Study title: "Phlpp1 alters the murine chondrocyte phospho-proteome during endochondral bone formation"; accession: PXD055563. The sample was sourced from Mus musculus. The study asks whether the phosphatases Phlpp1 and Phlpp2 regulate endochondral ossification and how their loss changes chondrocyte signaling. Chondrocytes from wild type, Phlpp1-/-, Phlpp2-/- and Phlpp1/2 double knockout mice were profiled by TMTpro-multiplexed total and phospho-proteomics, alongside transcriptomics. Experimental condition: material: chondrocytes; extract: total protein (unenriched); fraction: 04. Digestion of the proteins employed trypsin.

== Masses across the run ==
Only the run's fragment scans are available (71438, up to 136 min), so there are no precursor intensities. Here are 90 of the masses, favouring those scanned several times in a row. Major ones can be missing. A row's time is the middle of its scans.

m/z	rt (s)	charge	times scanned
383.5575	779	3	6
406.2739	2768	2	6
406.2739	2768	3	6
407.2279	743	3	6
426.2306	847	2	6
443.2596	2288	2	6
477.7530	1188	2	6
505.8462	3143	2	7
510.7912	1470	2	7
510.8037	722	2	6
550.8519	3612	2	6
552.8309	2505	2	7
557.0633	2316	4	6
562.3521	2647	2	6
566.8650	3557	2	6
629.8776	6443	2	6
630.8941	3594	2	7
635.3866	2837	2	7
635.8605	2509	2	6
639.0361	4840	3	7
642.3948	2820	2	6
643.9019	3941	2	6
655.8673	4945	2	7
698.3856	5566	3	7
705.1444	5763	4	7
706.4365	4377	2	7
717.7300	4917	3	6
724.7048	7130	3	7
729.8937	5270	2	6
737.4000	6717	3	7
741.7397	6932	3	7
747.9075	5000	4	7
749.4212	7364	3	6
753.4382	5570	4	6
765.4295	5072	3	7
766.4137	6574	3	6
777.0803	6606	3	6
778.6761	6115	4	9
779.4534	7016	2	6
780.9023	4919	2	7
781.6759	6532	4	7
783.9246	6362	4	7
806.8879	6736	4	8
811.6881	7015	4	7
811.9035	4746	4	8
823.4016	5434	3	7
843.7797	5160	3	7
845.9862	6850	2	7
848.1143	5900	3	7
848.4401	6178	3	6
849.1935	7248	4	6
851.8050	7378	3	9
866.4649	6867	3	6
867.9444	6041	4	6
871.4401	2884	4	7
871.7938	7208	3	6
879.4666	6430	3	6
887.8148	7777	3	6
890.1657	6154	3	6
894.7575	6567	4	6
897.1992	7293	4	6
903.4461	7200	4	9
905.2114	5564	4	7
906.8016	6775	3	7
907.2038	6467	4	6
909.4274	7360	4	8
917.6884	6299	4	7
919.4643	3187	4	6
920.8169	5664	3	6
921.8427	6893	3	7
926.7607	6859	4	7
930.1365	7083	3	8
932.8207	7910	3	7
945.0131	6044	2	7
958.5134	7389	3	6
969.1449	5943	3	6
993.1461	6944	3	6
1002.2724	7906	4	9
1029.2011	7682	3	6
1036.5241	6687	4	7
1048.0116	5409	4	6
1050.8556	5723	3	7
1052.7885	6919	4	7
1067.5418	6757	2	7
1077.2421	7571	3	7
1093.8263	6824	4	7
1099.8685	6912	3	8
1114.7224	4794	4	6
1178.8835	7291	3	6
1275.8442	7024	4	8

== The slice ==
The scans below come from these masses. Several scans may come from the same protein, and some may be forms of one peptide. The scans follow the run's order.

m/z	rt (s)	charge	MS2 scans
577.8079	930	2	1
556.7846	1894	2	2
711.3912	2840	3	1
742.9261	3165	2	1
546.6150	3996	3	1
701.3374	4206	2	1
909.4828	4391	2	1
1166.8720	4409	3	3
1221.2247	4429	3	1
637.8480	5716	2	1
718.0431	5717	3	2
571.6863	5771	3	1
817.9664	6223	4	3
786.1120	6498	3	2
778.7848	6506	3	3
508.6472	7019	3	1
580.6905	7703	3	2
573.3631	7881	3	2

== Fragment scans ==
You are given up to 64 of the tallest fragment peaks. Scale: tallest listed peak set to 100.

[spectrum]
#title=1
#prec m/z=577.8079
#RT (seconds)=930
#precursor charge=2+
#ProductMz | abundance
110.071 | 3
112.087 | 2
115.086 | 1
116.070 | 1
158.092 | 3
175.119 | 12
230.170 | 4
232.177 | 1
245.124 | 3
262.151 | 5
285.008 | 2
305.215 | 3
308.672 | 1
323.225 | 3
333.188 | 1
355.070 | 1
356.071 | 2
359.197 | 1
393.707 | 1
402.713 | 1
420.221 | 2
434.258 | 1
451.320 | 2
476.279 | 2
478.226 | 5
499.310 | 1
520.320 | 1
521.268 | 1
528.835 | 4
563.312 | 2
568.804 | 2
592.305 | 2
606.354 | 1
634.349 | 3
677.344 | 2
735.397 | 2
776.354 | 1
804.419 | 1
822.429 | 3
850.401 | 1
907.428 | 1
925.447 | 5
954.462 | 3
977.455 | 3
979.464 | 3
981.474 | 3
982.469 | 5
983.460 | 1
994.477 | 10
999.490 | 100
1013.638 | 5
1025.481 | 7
Potential peptides:
1. (tmtpro)-GNSATSASR: confident, 99%
Protein: Hepatocyte nuclear factor 3-gamma (Foxa3, P35584)
Marked peaks: 112.087 -> imm(R-17), 158.092 -> y1-17, 175.119 -> y1, 245.124 -> y2-17, 262.151 -> y2, 305.215 -> whole tag, 333.188 -> y3, 420.221 -> y4, 476.279 -> b2, 521.268 -> y5, 563.312 -> b3, 568.804 -> precursor-18^2, 592.305 -> y6, 606.354 -> a4, 634.349 -> b4, 735.397 -> b5, 776.354 -> y8-17, 804.419 -> b6-18, 822.429 -> b6

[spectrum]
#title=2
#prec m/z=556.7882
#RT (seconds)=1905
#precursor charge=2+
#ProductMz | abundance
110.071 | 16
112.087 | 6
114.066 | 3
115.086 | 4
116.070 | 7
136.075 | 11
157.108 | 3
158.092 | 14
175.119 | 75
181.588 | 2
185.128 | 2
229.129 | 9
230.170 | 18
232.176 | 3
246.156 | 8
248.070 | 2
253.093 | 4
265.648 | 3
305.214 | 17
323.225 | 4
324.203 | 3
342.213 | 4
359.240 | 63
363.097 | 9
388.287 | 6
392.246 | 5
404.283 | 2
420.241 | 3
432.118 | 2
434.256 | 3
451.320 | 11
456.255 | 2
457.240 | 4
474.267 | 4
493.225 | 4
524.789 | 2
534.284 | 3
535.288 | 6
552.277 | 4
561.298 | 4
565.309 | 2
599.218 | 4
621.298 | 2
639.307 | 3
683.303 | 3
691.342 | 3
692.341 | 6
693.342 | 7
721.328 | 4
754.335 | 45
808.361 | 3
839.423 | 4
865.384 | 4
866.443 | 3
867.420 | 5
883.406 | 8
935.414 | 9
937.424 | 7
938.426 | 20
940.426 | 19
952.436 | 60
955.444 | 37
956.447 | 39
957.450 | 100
Potential peptides:
1. (tmtpro)-SC(cam)SDLAR: confident, 99%
Protein: [F-actin]-monooxygenase MICAL1 (Mical1, Q8VDP3)
Marked peaks: 112.087 -> imm(R-17), 157.108 -> y1-18, 158.092 -> y1-17, 175.119 -> y1, 229.129 -> y2-17, 246.156 -> y2, 305.214 -> whole tag, 342.213 -> y3-17, 359.240 -> y3, 363.097 -> int. C(cam)SD, 392.246 -> b1, 456.255 -> y4-18, 457.240 -> y4-17, 474.267 -> y4, 552.277 -> b2, 561.298 -> y5, 621.298 -> b3-18, 639.307 -> b3, 721.328 -> y6, 754.335 -> b4, 839.423 -> a5, 867.420 -> b5

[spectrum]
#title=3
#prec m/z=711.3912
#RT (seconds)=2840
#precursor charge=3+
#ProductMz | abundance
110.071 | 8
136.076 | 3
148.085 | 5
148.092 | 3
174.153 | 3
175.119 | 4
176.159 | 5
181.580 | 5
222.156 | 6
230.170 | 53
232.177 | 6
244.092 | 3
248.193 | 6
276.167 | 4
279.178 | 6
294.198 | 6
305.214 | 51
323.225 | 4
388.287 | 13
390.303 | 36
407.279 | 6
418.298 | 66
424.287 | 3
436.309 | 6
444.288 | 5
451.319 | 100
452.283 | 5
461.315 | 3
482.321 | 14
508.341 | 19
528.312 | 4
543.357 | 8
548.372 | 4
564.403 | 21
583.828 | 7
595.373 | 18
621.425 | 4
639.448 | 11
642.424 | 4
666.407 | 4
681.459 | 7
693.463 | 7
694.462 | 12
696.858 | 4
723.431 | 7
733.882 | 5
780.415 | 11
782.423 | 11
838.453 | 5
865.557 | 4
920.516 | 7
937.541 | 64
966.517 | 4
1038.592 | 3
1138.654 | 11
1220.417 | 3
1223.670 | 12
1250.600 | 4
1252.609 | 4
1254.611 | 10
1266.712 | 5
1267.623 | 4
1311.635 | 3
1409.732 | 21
Potential peptides:
1. (tmtpro)-RVVYDTQGADGASGK(tmtpro): confident, 99%
Protein: Ras-related protein Rab-27B (Rab27b, Q99P58)
Marked peaks: 136.076 -> imm(Y), 244.092 -> int. GAD, 305.214 -> whole tag, 451.319 -> y1, 461.315 -> b1, 508.341 -> y2, 543.357 -> b2-17, 583.828 -> b7^2, 595.373 -> y3, 642.424 -> b3-17, 666.407 -> y4, 696.858 -> b10-17^2, 723.431 -> y5, 733.882 -> b11^2, 838.453 -> y6, 920.516 -> b5-17, 937.541 -> b5, 966.517 -> y8, 1038.592 -> b6, 1223.670 -> b8, 1409.732 -> b10

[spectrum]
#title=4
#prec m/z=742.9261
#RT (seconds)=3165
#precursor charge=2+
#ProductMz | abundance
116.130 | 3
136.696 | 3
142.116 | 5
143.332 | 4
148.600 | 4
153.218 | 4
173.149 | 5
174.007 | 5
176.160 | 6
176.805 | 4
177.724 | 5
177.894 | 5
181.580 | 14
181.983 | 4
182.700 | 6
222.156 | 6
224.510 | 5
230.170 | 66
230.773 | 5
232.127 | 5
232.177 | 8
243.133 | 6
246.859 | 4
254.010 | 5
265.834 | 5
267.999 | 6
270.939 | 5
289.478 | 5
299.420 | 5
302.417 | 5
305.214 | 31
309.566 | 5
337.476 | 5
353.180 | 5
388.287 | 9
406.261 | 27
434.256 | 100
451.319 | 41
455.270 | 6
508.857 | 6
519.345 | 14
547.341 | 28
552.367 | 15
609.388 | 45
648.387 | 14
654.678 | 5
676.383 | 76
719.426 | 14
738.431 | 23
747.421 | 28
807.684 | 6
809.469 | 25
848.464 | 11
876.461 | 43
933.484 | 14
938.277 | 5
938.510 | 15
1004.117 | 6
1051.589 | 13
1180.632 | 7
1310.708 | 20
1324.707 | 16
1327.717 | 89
Potential peptides:
1. (tmtpro)-ELEAEGTK(tmtpro): confident, 99%
Protein: [F-actin]-monooxygenase MICAL1 (Mical1, Q8VDP3)
Marked peaks: 243.133 -> int. LE, 305.214 -> whole tag, 406.261 -> a1, 434.256 -> b1, 451.319 -> y1, 519.345 -> a2, 547.341 -> b2, 552.367 -> y2, 609.388 -> y3, 648.387 -> a3, 676.383 -> b3, 719.426 -> a4, 738.431 -> y4, 747.421 -> b4, 809.469 -> y5, 848.464 -> a5, 876.461 -> b5, 933.484 -> b6, 938.510 -> y6, 1051.589 -> y7

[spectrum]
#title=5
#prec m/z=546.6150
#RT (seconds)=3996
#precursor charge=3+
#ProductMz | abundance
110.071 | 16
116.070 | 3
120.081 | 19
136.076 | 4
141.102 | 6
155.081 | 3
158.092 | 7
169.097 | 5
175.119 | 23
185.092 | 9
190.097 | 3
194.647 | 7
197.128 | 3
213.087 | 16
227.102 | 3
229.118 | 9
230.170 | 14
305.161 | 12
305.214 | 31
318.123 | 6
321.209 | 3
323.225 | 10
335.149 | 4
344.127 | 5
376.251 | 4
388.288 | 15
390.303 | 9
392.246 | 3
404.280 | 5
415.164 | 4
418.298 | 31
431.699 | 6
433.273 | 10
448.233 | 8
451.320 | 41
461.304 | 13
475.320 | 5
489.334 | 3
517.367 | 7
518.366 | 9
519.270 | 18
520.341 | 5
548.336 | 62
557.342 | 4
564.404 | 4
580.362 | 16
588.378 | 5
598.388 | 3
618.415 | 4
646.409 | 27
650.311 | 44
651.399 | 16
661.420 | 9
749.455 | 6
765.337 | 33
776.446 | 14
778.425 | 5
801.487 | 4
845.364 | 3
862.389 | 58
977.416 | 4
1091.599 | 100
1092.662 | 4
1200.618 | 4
Potential peptides:
1. DK(tmtpro)LDPDMALC(cam)R: confident, 99%
Protein: Procollagen-lysine,2-oxoglutarate 5-dioxygenase 2 (Plod2, Q9R0B9)
Marked peaks: 158.092 -> y1-17, 175.119 -> y1, 305.214 -> whole tag, 318.123 -> y2-17, 335.149 -> y2, 344.127 -> int. PDM, 415.164 -> int. PDMA, 431.699 -> y7^2, 448.233 -> y3, 519.270 -> y4, 520.341 -> a2, 548.336 -> b2, 650.311 -> y5, 661.420 -> b3, 765.337 -> y6, 776.446 -> b4, 845.364 -> y7-17, 862.389 -> y7, 977.416 -> y8

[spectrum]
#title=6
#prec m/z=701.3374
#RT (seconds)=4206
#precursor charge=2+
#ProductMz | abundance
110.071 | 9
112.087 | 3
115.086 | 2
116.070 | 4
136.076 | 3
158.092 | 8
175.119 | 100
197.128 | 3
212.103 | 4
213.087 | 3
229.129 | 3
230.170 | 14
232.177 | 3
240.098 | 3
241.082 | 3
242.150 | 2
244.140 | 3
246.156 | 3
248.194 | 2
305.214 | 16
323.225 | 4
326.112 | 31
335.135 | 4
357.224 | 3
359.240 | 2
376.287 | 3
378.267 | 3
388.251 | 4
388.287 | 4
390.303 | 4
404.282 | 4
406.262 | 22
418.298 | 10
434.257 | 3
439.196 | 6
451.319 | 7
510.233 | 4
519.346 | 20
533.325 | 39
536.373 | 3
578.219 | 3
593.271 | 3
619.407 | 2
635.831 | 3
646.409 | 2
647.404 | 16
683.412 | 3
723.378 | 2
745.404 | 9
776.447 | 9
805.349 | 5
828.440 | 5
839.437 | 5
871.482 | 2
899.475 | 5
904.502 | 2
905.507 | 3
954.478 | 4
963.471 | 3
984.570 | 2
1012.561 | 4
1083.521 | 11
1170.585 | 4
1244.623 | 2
Potential peptides:
1. (tmtpro)-LDPDM(ox)ALC(triox)R: fairly confident, 90%
Protein: Procollagen-lysine,2-oxoglutarate 5-dioxygenase 2 (Plod2, Q9R0B9)
Marked peaks: 112.087 -> imm(R-17), 158.092 -> y1-17, 175.119 -> y1, 213.087 -> int. DP, 305.214 -> whole tag, 326.112 -> y2, 390.303 -> a1, 418.298 -> b1, 439.196 -> y3, 510.233 -> y4, 533.325 -> b2, 593.271 -> y5-64, 745.404 -> b4, 805.349 -> y7-64, 828.440 -> b5-64, 899.475 -> b6-64, 963.471 -> b6, 1012.561 -> b7-64

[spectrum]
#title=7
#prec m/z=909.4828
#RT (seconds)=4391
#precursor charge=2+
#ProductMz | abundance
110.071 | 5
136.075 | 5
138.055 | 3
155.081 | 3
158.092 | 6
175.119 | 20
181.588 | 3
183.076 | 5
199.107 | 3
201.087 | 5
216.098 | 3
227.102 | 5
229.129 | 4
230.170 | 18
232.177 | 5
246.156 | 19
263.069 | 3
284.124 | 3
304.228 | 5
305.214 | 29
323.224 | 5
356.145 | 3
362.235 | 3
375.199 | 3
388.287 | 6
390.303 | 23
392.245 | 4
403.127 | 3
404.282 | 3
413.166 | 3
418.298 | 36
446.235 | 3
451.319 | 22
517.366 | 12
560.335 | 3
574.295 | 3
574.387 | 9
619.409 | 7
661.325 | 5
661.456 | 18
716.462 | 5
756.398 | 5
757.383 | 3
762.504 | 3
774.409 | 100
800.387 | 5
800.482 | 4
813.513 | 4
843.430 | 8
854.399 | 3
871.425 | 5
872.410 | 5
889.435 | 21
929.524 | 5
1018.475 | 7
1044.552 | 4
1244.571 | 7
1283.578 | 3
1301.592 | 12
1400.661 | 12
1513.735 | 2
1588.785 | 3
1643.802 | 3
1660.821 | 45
Potential peptides:
1. (tmtpro)-IVGPEEN(deam)LSQAEAR: confident, 99%
Protein: Procollagen-lysine,2-oxoglutarate 5-dioxygenase 2 (Plod2, Q9R0B9)
Marked peaks: 155.081 -> int. GP, 158.092 -> y1-17, 175.119 -> y1, 183.076 -> int. AE-18, 199.107 -> int. PE-28, 201.087 -> int. AE, 216.098 -> int. SQ, 227.102 -> int. PE, 229.129 -> y2-17, 246.156 -> y2, 284.124 -> int. GPE, 305.214 -> whole tag, 356.145 -> int. PEE, 375.199 -> y3, 390.303 -> a1, 413.166 -> int. GPEE, 418.298 -> b1, 446.235 -> y4, 517.366 -> b2, 574.295 -> y5, 574.387 -> b3, 661.325 -> y6, 756.398 -> y7-18, 757.383 -> y7-17, 774.409 -> y7, 800.482 -> b5, 871.425 -> y8-18, 872.410 -> y8-17, 889.435 -> y8, 929.524 -> b6, 1018.475 -> y9, 1044.552 -> b7, 1244.571 -> y11, 1283.578 -> y12-18, 1301.592 -> y12, 1400.661 -> y13

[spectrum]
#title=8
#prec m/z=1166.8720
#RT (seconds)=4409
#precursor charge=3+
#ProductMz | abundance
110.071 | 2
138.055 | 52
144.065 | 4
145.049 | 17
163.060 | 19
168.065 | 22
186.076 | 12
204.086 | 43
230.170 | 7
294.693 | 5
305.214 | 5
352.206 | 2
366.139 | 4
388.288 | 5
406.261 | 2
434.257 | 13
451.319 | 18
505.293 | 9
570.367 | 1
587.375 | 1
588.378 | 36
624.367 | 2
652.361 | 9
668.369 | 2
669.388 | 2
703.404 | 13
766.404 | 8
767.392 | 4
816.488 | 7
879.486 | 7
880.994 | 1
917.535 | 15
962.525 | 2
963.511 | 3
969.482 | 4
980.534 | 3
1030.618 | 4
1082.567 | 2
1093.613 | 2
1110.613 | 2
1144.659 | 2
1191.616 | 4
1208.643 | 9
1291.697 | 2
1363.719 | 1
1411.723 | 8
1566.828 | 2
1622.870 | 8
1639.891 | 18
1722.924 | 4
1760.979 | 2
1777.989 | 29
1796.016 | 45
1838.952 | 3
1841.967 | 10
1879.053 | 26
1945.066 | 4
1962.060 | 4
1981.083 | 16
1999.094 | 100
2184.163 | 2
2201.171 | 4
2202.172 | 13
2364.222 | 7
Potential peptides:
1. (tmtpro)-EAFN(HexNAc2Hex8)ITLDHK(tmtpro): fairly confident, 90%
Protein: Procollagen-lysine,2-oxoglutarate 5-dioxygenase 2 (Plod2, Q9R0B9)
Marked peaks: 110.071 -> imm(H), 138.055 -> ox HexNAc fragment, 144.065 -> ox HexNAc fragment, 168.065 -> ox HexNAc-2H2O, 186.076 -> ox HexNAc-H2O, 204.086 -> ox HexNAc, 294.693 -> y2^2, 305.214 -> whole tag, 352.206 -> y3^2, 366.139 -> ox HexHexNAc, 406.261 -> a1, 434.257 -> b1, 451.319 -> y1, 505.293 -> b2, 570.367 -> y2-18, 588.378 -> y2, 624.367 -> a3, 652.361 -> b3, 703.404 -> y3, 766.404 -> b4, 816.488 -> y4, 879.486 -> b5, 917.535 -> y5, 962.525 -> b6-18, 963.511 -> b6-17, 980.534 -> b6, 1030.618 -> y6, 1093.613 -> b7, 1144.659 -> y7, 1191.616 -> b8-17, 1208.643 -> b8, 1796.016 -> Y0, 1999.094 -> Y1, 2202.172 -> Y2, 2364.222 -> Y3

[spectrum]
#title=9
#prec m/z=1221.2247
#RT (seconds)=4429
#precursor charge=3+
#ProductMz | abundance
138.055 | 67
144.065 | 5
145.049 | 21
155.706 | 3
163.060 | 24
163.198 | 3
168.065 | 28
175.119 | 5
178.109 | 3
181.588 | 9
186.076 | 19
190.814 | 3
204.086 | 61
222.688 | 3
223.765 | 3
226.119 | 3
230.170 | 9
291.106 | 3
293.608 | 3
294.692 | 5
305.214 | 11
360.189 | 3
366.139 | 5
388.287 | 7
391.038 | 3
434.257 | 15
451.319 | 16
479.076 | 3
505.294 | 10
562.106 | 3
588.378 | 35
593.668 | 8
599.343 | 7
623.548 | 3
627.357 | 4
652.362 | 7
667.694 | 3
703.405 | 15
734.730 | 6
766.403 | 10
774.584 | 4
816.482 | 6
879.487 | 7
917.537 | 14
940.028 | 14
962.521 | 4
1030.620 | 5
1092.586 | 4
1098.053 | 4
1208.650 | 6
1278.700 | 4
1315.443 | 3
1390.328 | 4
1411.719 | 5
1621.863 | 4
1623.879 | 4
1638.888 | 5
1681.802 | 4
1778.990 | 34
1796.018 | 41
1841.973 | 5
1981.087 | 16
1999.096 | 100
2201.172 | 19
Potential peptides:
1. (tmtpro)-EAFN(HexNAc2Hex9)ITLDHK(tmtpro) via the M+1 peak: fairly confident, 90%
Protein: Procollagen-lysine,2-oxoglutarate 5-dioxygenase 2 (Plod2, Q9R0B9)
Marked peaks: 138.055 -> ox HexNAc fragment, 144.065 -> ox HexNAc fragment, 168.065 -> ox HexNAc-2H2O, 186.076 -> ox HexNAc-H2O, 204.086 -> ox HexNAc, 294.692 -> y2^2, 305.214 -> whole tag, 366.139 -> ox HexHexNAc, 434.257 -> b1, 451.319 -> y1, 505.294 -> b2, 588.378 -> y2, 599.343 -> Y0^3, 652.362 -> b3, 703.405 -> y3, 734.730 -> Y2^3, 766.403 -> b4, 816.482 -> y4, 879.487 -> b5, 917.537 -> y5, 962.521 -> b6-18, 1030.620 -> y6, 1208.650 -> b8, 1796.018 -> Y0, 1999.096 -> Y1

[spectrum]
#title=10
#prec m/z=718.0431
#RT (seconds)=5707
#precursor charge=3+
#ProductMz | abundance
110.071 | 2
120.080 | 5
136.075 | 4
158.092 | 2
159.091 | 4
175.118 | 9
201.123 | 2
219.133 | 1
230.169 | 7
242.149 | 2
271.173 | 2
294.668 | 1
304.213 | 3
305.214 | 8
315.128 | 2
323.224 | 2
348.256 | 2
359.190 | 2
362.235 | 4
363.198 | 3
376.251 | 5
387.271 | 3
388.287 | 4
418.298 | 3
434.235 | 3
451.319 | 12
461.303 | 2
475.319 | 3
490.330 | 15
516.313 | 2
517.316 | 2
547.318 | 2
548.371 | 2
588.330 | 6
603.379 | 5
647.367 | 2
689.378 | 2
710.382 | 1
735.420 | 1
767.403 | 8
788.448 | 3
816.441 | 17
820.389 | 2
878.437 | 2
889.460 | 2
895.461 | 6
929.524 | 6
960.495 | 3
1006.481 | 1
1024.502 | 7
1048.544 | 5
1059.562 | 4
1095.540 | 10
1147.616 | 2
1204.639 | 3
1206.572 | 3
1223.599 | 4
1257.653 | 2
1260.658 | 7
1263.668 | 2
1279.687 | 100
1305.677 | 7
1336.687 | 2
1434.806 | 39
Potential peptides:
1. (tmtpro)-GPEEVLQAEQGYLASTR: confident, 99%
Protein: 18S rRNA aminocarboxypropyltransferase (Tsr3, Q5HZH2)
Marked peaks: 136.075 -> imm(Y), 158.092 -> y1-17, 175.118 -> y1, 305.214 -> whole tag, 315.128 -> int. EQG, 362.235 -> b1, 363.198 -> y3, 434.235 -> y4, 547.318 -> y5, 588.330 -> b3, 710.382 -> y6, 767.403 -> y7, 788.448 -> a5, 816.441 -> b5, 878.437 -> y8-17, 895.461 -> y8, 929.524 -> b6, 1024.502 -> y9, 1095.540 -> y10, 1206.572 -> y11-17, 1223.599 -> y11, 1257.653 -> b9, 1336.687 -> y12

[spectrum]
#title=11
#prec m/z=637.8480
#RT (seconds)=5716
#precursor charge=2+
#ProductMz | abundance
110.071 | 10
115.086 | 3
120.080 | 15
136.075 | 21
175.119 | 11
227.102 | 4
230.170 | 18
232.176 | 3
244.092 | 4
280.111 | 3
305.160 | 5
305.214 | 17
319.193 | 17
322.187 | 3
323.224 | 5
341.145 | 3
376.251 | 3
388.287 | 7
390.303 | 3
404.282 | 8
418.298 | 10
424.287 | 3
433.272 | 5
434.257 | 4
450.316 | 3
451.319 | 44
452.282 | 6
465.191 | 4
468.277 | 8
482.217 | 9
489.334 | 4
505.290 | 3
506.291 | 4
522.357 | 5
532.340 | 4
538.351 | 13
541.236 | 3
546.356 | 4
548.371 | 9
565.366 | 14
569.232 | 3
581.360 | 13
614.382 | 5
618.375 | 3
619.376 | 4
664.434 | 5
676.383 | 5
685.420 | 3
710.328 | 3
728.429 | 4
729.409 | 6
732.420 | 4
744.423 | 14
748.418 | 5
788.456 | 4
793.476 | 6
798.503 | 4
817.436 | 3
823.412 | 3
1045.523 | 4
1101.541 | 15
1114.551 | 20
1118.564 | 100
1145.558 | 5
Potential peptides:
1. (tmtpro)-FLVEC(cam)FR: confident, 99%
Protein: Guanine nucleotide-binding protein subunit alpha-13 (Gna13, P27601)
Marked peaks: 120.080 -> imm(F), 175.119 -> y1, 305.160 -> y2-17, 305.214 -> whole tag, 322.187 -> y2, 424.287 -> a1, 452.282 -> b1, 465.191 -> y3-17, 482.217 -> y3, 565.366 -> b2, 664.434 -> b3, 710.328 -> y5, 793.476 -> b4, 823.412 -> y6

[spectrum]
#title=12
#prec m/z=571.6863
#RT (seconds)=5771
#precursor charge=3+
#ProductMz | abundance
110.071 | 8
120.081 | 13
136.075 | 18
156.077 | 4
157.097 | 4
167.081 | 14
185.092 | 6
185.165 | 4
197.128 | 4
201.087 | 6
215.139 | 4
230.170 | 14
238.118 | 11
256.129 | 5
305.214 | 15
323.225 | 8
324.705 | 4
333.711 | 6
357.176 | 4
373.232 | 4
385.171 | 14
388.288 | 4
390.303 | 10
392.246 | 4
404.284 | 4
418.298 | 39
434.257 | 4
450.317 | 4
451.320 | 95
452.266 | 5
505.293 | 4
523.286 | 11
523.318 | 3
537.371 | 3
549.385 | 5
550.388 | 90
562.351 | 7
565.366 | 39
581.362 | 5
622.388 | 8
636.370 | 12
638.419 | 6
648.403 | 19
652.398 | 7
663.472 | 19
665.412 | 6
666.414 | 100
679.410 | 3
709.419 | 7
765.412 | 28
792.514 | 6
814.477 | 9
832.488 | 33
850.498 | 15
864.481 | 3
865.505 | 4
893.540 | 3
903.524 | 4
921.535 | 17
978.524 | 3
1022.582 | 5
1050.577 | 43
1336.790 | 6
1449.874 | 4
Potential peptides:
1. (tmtpro)-IFTPSAEIVK(tmtpro): confident, 99%
Protein: Polyribonucleotide nucleotidyltransferase 1, mitochondrial (Pnpt1, Q8K1R3)
Marked peaks: 120.081 -> imm(F), 157.097 -> int. PS-28, 167.081 -> int. PS-18, 185.092 -> int. PS, 201.087 -> int. AE, 238.118 -> int. PSA-18, 256.129 -> int. PSA, 305.214 -> whole tag, 357.176 -> int. TPSA, 385.171 -> int. PSAE, 390.303 -> a1, 418.298 -> b1, 451.320 -> y1, 537.371 -> a2, 550.388 -> y2, 565.366 -> b2, 638.419 -> a3, 648.403 -> b3-18, 663.472 -> y3, 666.414 -> b3, 792.514 -> y4, 832.488 -> b5-18, 850.498 -> b5, 893.540 -> a6, 903.524 -> b6-18, 921.535 -> b6, 1022.582 -> a7, 1050.577 -> b7

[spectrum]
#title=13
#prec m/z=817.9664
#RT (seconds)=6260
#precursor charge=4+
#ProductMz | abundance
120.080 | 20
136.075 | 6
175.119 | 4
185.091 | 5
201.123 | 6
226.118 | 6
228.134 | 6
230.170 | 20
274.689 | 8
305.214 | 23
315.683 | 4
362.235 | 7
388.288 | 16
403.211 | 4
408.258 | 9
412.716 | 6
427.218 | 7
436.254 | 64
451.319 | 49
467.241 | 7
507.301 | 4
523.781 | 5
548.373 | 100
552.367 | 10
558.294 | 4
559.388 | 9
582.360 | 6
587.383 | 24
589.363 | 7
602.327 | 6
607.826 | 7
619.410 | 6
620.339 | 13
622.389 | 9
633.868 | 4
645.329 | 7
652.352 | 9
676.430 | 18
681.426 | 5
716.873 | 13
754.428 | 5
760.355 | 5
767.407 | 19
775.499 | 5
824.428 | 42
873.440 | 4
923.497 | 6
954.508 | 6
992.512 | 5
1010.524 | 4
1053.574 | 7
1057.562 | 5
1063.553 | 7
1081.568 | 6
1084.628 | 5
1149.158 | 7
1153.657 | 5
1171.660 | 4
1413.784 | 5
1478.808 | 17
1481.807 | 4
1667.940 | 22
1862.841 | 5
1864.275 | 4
Potential peptides:
1. (tmtpro)-MPSFGVSAPGK(tmtpro)PSLEASLEVGAPK(tmtpro): confident, 99%
Protein: AHNAK nucleoprotein 2 (Ahnak2, A0A7N9VR94)
Marked peaks: 120.080 -> imm(F), 185.091 -> int. PS, 201.123 -> int. SL, 226.118 -> int. APG, 228.134 -> int. VGA, 274.689 -> y2^2, 305.214 -> whole tag, 408.258 -> a1, 427.218 -> int. PSLE, 436.254 -> b1, 451.319 -> y1, 548.373 -> y2, 587.383 -> int. PGK(tmtpro), 602.327 -> b3-18, 619.410 -> y3, 620.339 -> b3, 676.430 -> y4, 767.407 -> b4, 775.499 -> y5, 824.428 -> b5, 923.497 -> b6, 992.512 -> b7-18, 1010.524 -> b7, 1053.574 -> a8, 1063.553 -> b8-18, 1081.568 -> b8, 1667.940 -> b11

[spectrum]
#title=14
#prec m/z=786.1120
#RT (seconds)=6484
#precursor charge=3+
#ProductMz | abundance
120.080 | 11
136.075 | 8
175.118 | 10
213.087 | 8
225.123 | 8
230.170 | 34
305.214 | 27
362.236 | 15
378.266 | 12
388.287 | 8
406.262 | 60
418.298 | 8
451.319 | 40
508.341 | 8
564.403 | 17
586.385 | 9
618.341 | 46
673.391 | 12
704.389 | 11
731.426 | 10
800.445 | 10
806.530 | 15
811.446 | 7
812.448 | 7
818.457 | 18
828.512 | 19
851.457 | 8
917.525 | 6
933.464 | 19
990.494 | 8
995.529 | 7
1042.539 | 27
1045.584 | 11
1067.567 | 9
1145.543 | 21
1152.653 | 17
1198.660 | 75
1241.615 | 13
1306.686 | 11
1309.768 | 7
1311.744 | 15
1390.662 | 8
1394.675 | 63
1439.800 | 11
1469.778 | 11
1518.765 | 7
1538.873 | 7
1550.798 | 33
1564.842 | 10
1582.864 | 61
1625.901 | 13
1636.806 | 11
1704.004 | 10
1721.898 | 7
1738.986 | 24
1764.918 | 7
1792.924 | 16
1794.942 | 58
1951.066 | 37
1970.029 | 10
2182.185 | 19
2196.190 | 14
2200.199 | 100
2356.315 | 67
Potential peptides:
1. (tmtpro)-TPDLSVQLPSADLELK(tmtpro) + a sodium ion in place of a proton (+21.982 Da) (site open): fairly confident, 90%
Protein: AHNAK nucleoprotein 2 (Ahnak2, A0A7N9VR94)
Marked peaks: 305.214 -> whole tag, 378.266 -> a1, 406.262 -> b1, 451.319 -> y1, 564.403 -> y2, 618.341 -> b3, 731.426 -> b4, 800.445 -> b5-18, 806.530 -> y4, 818.457 -> b5, 917.525 -> b6, 1045.584 -> b7, 1198.660 -> y8, 1311.744 -> y9, 1439.800 -> y10, 1538.873 -> y11, 1550.798 -> b12, 1625.901 -> y12, 1738.986 -> y13, 1764.918 -> a14, 1792.924 -> b14, 1951.066 -> y15, 2356.315 -> precursor

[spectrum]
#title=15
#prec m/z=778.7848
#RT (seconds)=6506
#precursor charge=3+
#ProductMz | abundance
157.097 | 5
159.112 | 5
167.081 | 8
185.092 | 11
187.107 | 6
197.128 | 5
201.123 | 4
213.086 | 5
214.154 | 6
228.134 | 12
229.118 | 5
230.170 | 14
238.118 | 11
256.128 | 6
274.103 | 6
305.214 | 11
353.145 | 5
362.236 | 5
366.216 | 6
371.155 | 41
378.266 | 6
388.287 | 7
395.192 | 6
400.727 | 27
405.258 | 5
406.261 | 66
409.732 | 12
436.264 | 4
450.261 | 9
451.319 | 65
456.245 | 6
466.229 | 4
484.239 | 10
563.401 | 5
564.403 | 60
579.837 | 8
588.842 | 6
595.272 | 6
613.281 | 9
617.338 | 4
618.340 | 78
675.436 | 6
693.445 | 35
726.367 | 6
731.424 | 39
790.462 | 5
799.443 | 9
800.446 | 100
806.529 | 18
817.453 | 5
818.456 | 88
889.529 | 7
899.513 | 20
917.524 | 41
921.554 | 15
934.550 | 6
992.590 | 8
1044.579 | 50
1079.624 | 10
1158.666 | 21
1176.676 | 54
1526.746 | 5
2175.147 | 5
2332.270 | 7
Compared with scan 14, this peptide measures about 21.98 Da lighter. Recurring here: that scan's b1, b3, b4, b5, b6, y1, y2 and y4. Shifted by that mass: scan 14's y8 to 1176.676.
Potential peptides:
1. (tmtpro)-TPDLSVQLPSADLELK(tmtpro): confident, 99%
Protein: AHNAK nucleoprotein 2 (Ahnak2, A0A7N9VR94)
Marked peaks: 157.097 -> int. PS-28, 159.112 -> int. SV-28, 167.081 -> int. PS-18, 185.092 -> int. PS, 187.107 -> int. SV, 201.123 -> int. LS, 213.086 -> int. PD, 228.134 -> int. VQ, 229.118 -> int. DL, 238.118 -> int. PSA-18, 256.128 -> int. PSA, 274.103 -> int. SAD, 305.214 -> whole tag, 371.155 -> int. PSAD, 378.266 -> a1, 406.261 -> b1, 451.319 -> y1, 484.239 -> int. PSADL, 564.403 -> y2, 579.837 -> y8-18^2, 588.842 -> y8^2, 613.281 -> int. PSADLE, 618.340 -> b3, 675.436 -> y3-18, 693.445 -> y3, 731.424 -> b4, 790.462 -> a5, 800.446 -> b5-18, 806.529 -> y4, 818.456 -> b5, 889.529 -> a6, 899.513 -> b6-18, 917.524 -> b6, 921.554 -> y5, 992.590 -> y6, 1079.624 -> y7, 1158.666 -> b8, 1176.676 -> y8

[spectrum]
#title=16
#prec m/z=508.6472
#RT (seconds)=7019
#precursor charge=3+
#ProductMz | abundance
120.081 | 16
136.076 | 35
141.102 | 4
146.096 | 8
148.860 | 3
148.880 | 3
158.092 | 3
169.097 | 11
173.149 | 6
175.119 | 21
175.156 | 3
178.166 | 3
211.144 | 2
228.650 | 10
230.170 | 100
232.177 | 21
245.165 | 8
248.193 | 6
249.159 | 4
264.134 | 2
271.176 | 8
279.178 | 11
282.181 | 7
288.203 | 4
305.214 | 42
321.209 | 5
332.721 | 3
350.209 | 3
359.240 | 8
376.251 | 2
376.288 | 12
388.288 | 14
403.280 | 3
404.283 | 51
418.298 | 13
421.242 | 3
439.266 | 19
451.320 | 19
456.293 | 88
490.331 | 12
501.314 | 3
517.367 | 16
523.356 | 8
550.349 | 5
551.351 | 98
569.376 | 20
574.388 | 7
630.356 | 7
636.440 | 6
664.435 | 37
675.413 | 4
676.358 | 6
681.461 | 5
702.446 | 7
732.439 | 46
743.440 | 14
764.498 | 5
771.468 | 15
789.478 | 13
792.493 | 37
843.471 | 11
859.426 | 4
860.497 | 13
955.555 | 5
Potential peptides:
1. (tmtpro)-VFLQYLPAIR: confident, 99%
Protein: Guanine nucleotide-binding protein subunit alpha-13 (Gna13, P27601)
Marked peaks: 120.081 -> imm(F), 136.076 -> imm(Y), 141.102 -> int. PA-28, 158.092 -> y1-17, 169.097 -> int. PA, 175.119 -> y1, 211.144 -> int. LP, 228.650 -> y4^2, 271.176 -> y2-17, 282.181 -> int. LPA, 288.203 -> y2, 305.214 -> whole tag, 359.240 -> y3, 376.288 -> a1, 404.283 -> b1, 439.266 -> y4-17, 456.293 -> y4, 523.356 -> a2, 551.351 -> b2, 569.376 -> y5, 636.440 -> a3, 664.435 -> b3, 732.439 -> y6, 764.498 -> a4, 792.493 -> b4, 843.471 -> y7-17, 860.497 -> y7, 955.555 -> b5

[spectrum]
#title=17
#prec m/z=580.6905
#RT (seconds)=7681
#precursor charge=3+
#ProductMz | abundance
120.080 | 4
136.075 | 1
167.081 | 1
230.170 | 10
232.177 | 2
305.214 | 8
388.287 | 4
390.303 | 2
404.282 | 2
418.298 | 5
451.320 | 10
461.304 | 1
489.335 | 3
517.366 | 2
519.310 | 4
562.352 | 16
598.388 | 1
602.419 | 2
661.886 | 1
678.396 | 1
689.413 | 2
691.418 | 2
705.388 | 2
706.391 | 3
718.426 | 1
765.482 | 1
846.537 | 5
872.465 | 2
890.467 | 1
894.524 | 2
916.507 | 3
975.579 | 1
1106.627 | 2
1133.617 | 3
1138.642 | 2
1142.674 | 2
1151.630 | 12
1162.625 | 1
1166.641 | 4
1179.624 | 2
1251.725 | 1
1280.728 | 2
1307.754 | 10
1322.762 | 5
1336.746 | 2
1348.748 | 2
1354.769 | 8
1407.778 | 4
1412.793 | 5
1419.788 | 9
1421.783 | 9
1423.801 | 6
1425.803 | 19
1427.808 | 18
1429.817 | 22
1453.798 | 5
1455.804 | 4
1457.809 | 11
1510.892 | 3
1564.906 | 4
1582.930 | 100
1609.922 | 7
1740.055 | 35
Potential peptides:
1. (tmtpro)-IAIYELLFK(tmtpro), carrying a sodium ion in place of a proton (+21.982 Da) at an undetermined site: tentative, 40%
Protein: Small ribosomal subunit protein eS10 (Gm49804, A0A3B2W864), if the peptide is right
Marked peaks: 120.080 -> imm(F), 136.075 -> imm(Y), 305.214 -> whole tag, 390.303 -> a1, 418.298 -> b1, 451.320 -> y1, 489.335 -> b2, 598.388 -> y2, 602.419 -> b3, 661.886 -> y8^2, 765.482 -> b4, 916.507 -> b5, 975.579 -> y5, 1138.642 -> y6, 1142.674 -> b7, 1251.725 -> y7, 1322.762 -> y8, 1740.055 -> precursor

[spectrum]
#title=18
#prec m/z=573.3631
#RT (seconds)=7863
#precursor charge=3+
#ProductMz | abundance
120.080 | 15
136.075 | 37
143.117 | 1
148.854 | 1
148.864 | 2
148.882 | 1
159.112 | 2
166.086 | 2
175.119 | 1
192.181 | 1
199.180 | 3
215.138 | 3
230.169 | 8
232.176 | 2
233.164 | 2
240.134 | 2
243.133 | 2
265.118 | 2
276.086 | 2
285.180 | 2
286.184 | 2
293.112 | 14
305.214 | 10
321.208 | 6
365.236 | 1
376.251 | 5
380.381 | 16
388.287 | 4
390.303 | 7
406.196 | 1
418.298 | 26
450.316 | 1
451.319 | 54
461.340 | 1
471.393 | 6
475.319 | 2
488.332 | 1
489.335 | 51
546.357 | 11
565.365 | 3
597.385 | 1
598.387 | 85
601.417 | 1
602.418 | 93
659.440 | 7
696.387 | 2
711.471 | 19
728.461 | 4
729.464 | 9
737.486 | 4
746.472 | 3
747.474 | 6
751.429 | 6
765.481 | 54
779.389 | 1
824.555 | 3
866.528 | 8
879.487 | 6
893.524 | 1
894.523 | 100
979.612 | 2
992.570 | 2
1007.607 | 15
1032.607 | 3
Potential peptides:
1. (tmtpro)-IAIYELLFK(tmtpro): confident, 99%
Protein: Small ribosomal subunit protein eS10 (Gm49804, A0A3B2W864)
Marked peaks: 120.080 -> imm(F), 136.075 -> imm(Y), 215.138 -> int. EL-28, 243.133 -> int. EL, 265.118 -> int. YE-28, 293.112 -> int. YE, 305.214 -> whole tag, 390.303 -> a1, 406.196 -> int. IYE, 418.298 -> b1, 451.319 -> y1, 461.340 -> a2, 489.335 -> b2, 598.387 -> y2, 602.418 -> b3, 711.471 -> y3, 737.486 -> a4, 747.474 -> b4-18, 765.481 -> b4, 824.555 -> y4, 866.528 -> a5, 894.523 -> b5, 979.612 -> a6, 1007.607 -> b6

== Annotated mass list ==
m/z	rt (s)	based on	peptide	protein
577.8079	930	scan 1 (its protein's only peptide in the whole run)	(tmtpro)-GNSATSASR	Foxa3 (rests on one peptide)
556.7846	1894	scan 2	(tmtpro)-SC(cam)SDLAR	Mical1
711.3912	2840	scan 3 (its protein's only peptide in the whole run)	(tmtpro)-RVVYDTQGADGASGK(tmtpro)	Rab27b (rests on one peptide)
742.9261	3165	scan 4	(tmtpro)-ELEAEGTK(tmtpro)	Mical1
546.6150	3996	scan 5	DK(tmtpro)LDPDMALC(cam)R	Plod2
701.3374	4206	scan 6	(tmtpro)-LDPDM(ox)ALC(triox)R	Plod2
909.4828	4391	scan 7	(tmtpro)-IVGPEEN(deam)LSQAEAR	Plod2
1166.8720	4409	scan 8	(tmtpro)-EAFN(HexNAc2Hex8)ITLDHK(tmtpro)	Plod2
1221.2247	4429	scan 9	(tmtpro)-EAFN(HexNAc2Hex9)ITLDHK(tmtpro) via the M+1 peak	Plod2
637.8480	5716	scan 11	(tmtpro)-FLVEC(cam)FR	Gna13
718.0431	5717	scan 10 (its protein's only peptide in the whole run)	(tmtpro)-GPEEVLQAEQGYLASTR	Tsr3 (rests on one peptide)
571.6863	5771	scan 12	(tmtpro)-IFTPSAEIVK(tmtpro)	Pnpt1
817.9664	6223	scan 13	(tmtpro)-MPSFGVSAPGK(tmtpro)PSLEASLEVGAPK(tmtpro)	Ahnak2
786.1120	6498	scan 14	(tmtpro)-TPDLSVQLPSADLELK(tmtpro) with a sodium ion in place of a proton (+21.982 Da) (unlocalised)	Ahnak2
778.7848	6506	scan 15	(tmtpro)-TPDLSVQLPSADLELK(tmtpro)	Ahnak2
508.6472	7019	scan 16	(tmtpro)-VFLQYLPAIR	Gna13
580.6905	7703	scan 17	(tmtpro)-IAIYELLFK(tmtpro) with a sodium ion in place of a proton (+21.982 Da) (unlocalised) (only a guess)	Small ribosomal subunit protein eS10 (A0A3B2W864), if the peptide is right
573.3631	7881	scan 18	(tmtpro)-IAIYELLFK(tmtpro)	Small ribosomal subunit protein eS10 (A0A3B2W864)

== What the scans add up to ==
- Scans 2 and 4: 2 peptides of [F-actin]-monooxygenase MICAL1 (Mical1, Q8VDP3). These scans cover residues 820-826 and 931-938 of its 1048 residues.
- Scans 5, 6, 7, 8 and 9: 4 peptides of Procollagen-lysine,2-oxoglutarate 5-dioxygenase 2 (Plod2, Q9R0B9). These scans cover residues 206-215, 359-372 and 485-495 of its 737 residues.
- Scans 11 and 16: 2 peptides of Guanine nucleotide-binding protein subunit alpha-13 (Gna13, P27601). These scans cover residues 141-150 and 325-331 of its 377 residues.
- Scans 13, 14 and 15: 2 peptides of AHNAK nucleoprotein 2 (Ahnak2, A0A7N9VR94). These scans cover residues 501-524 and 540-555 of its 3501 residues.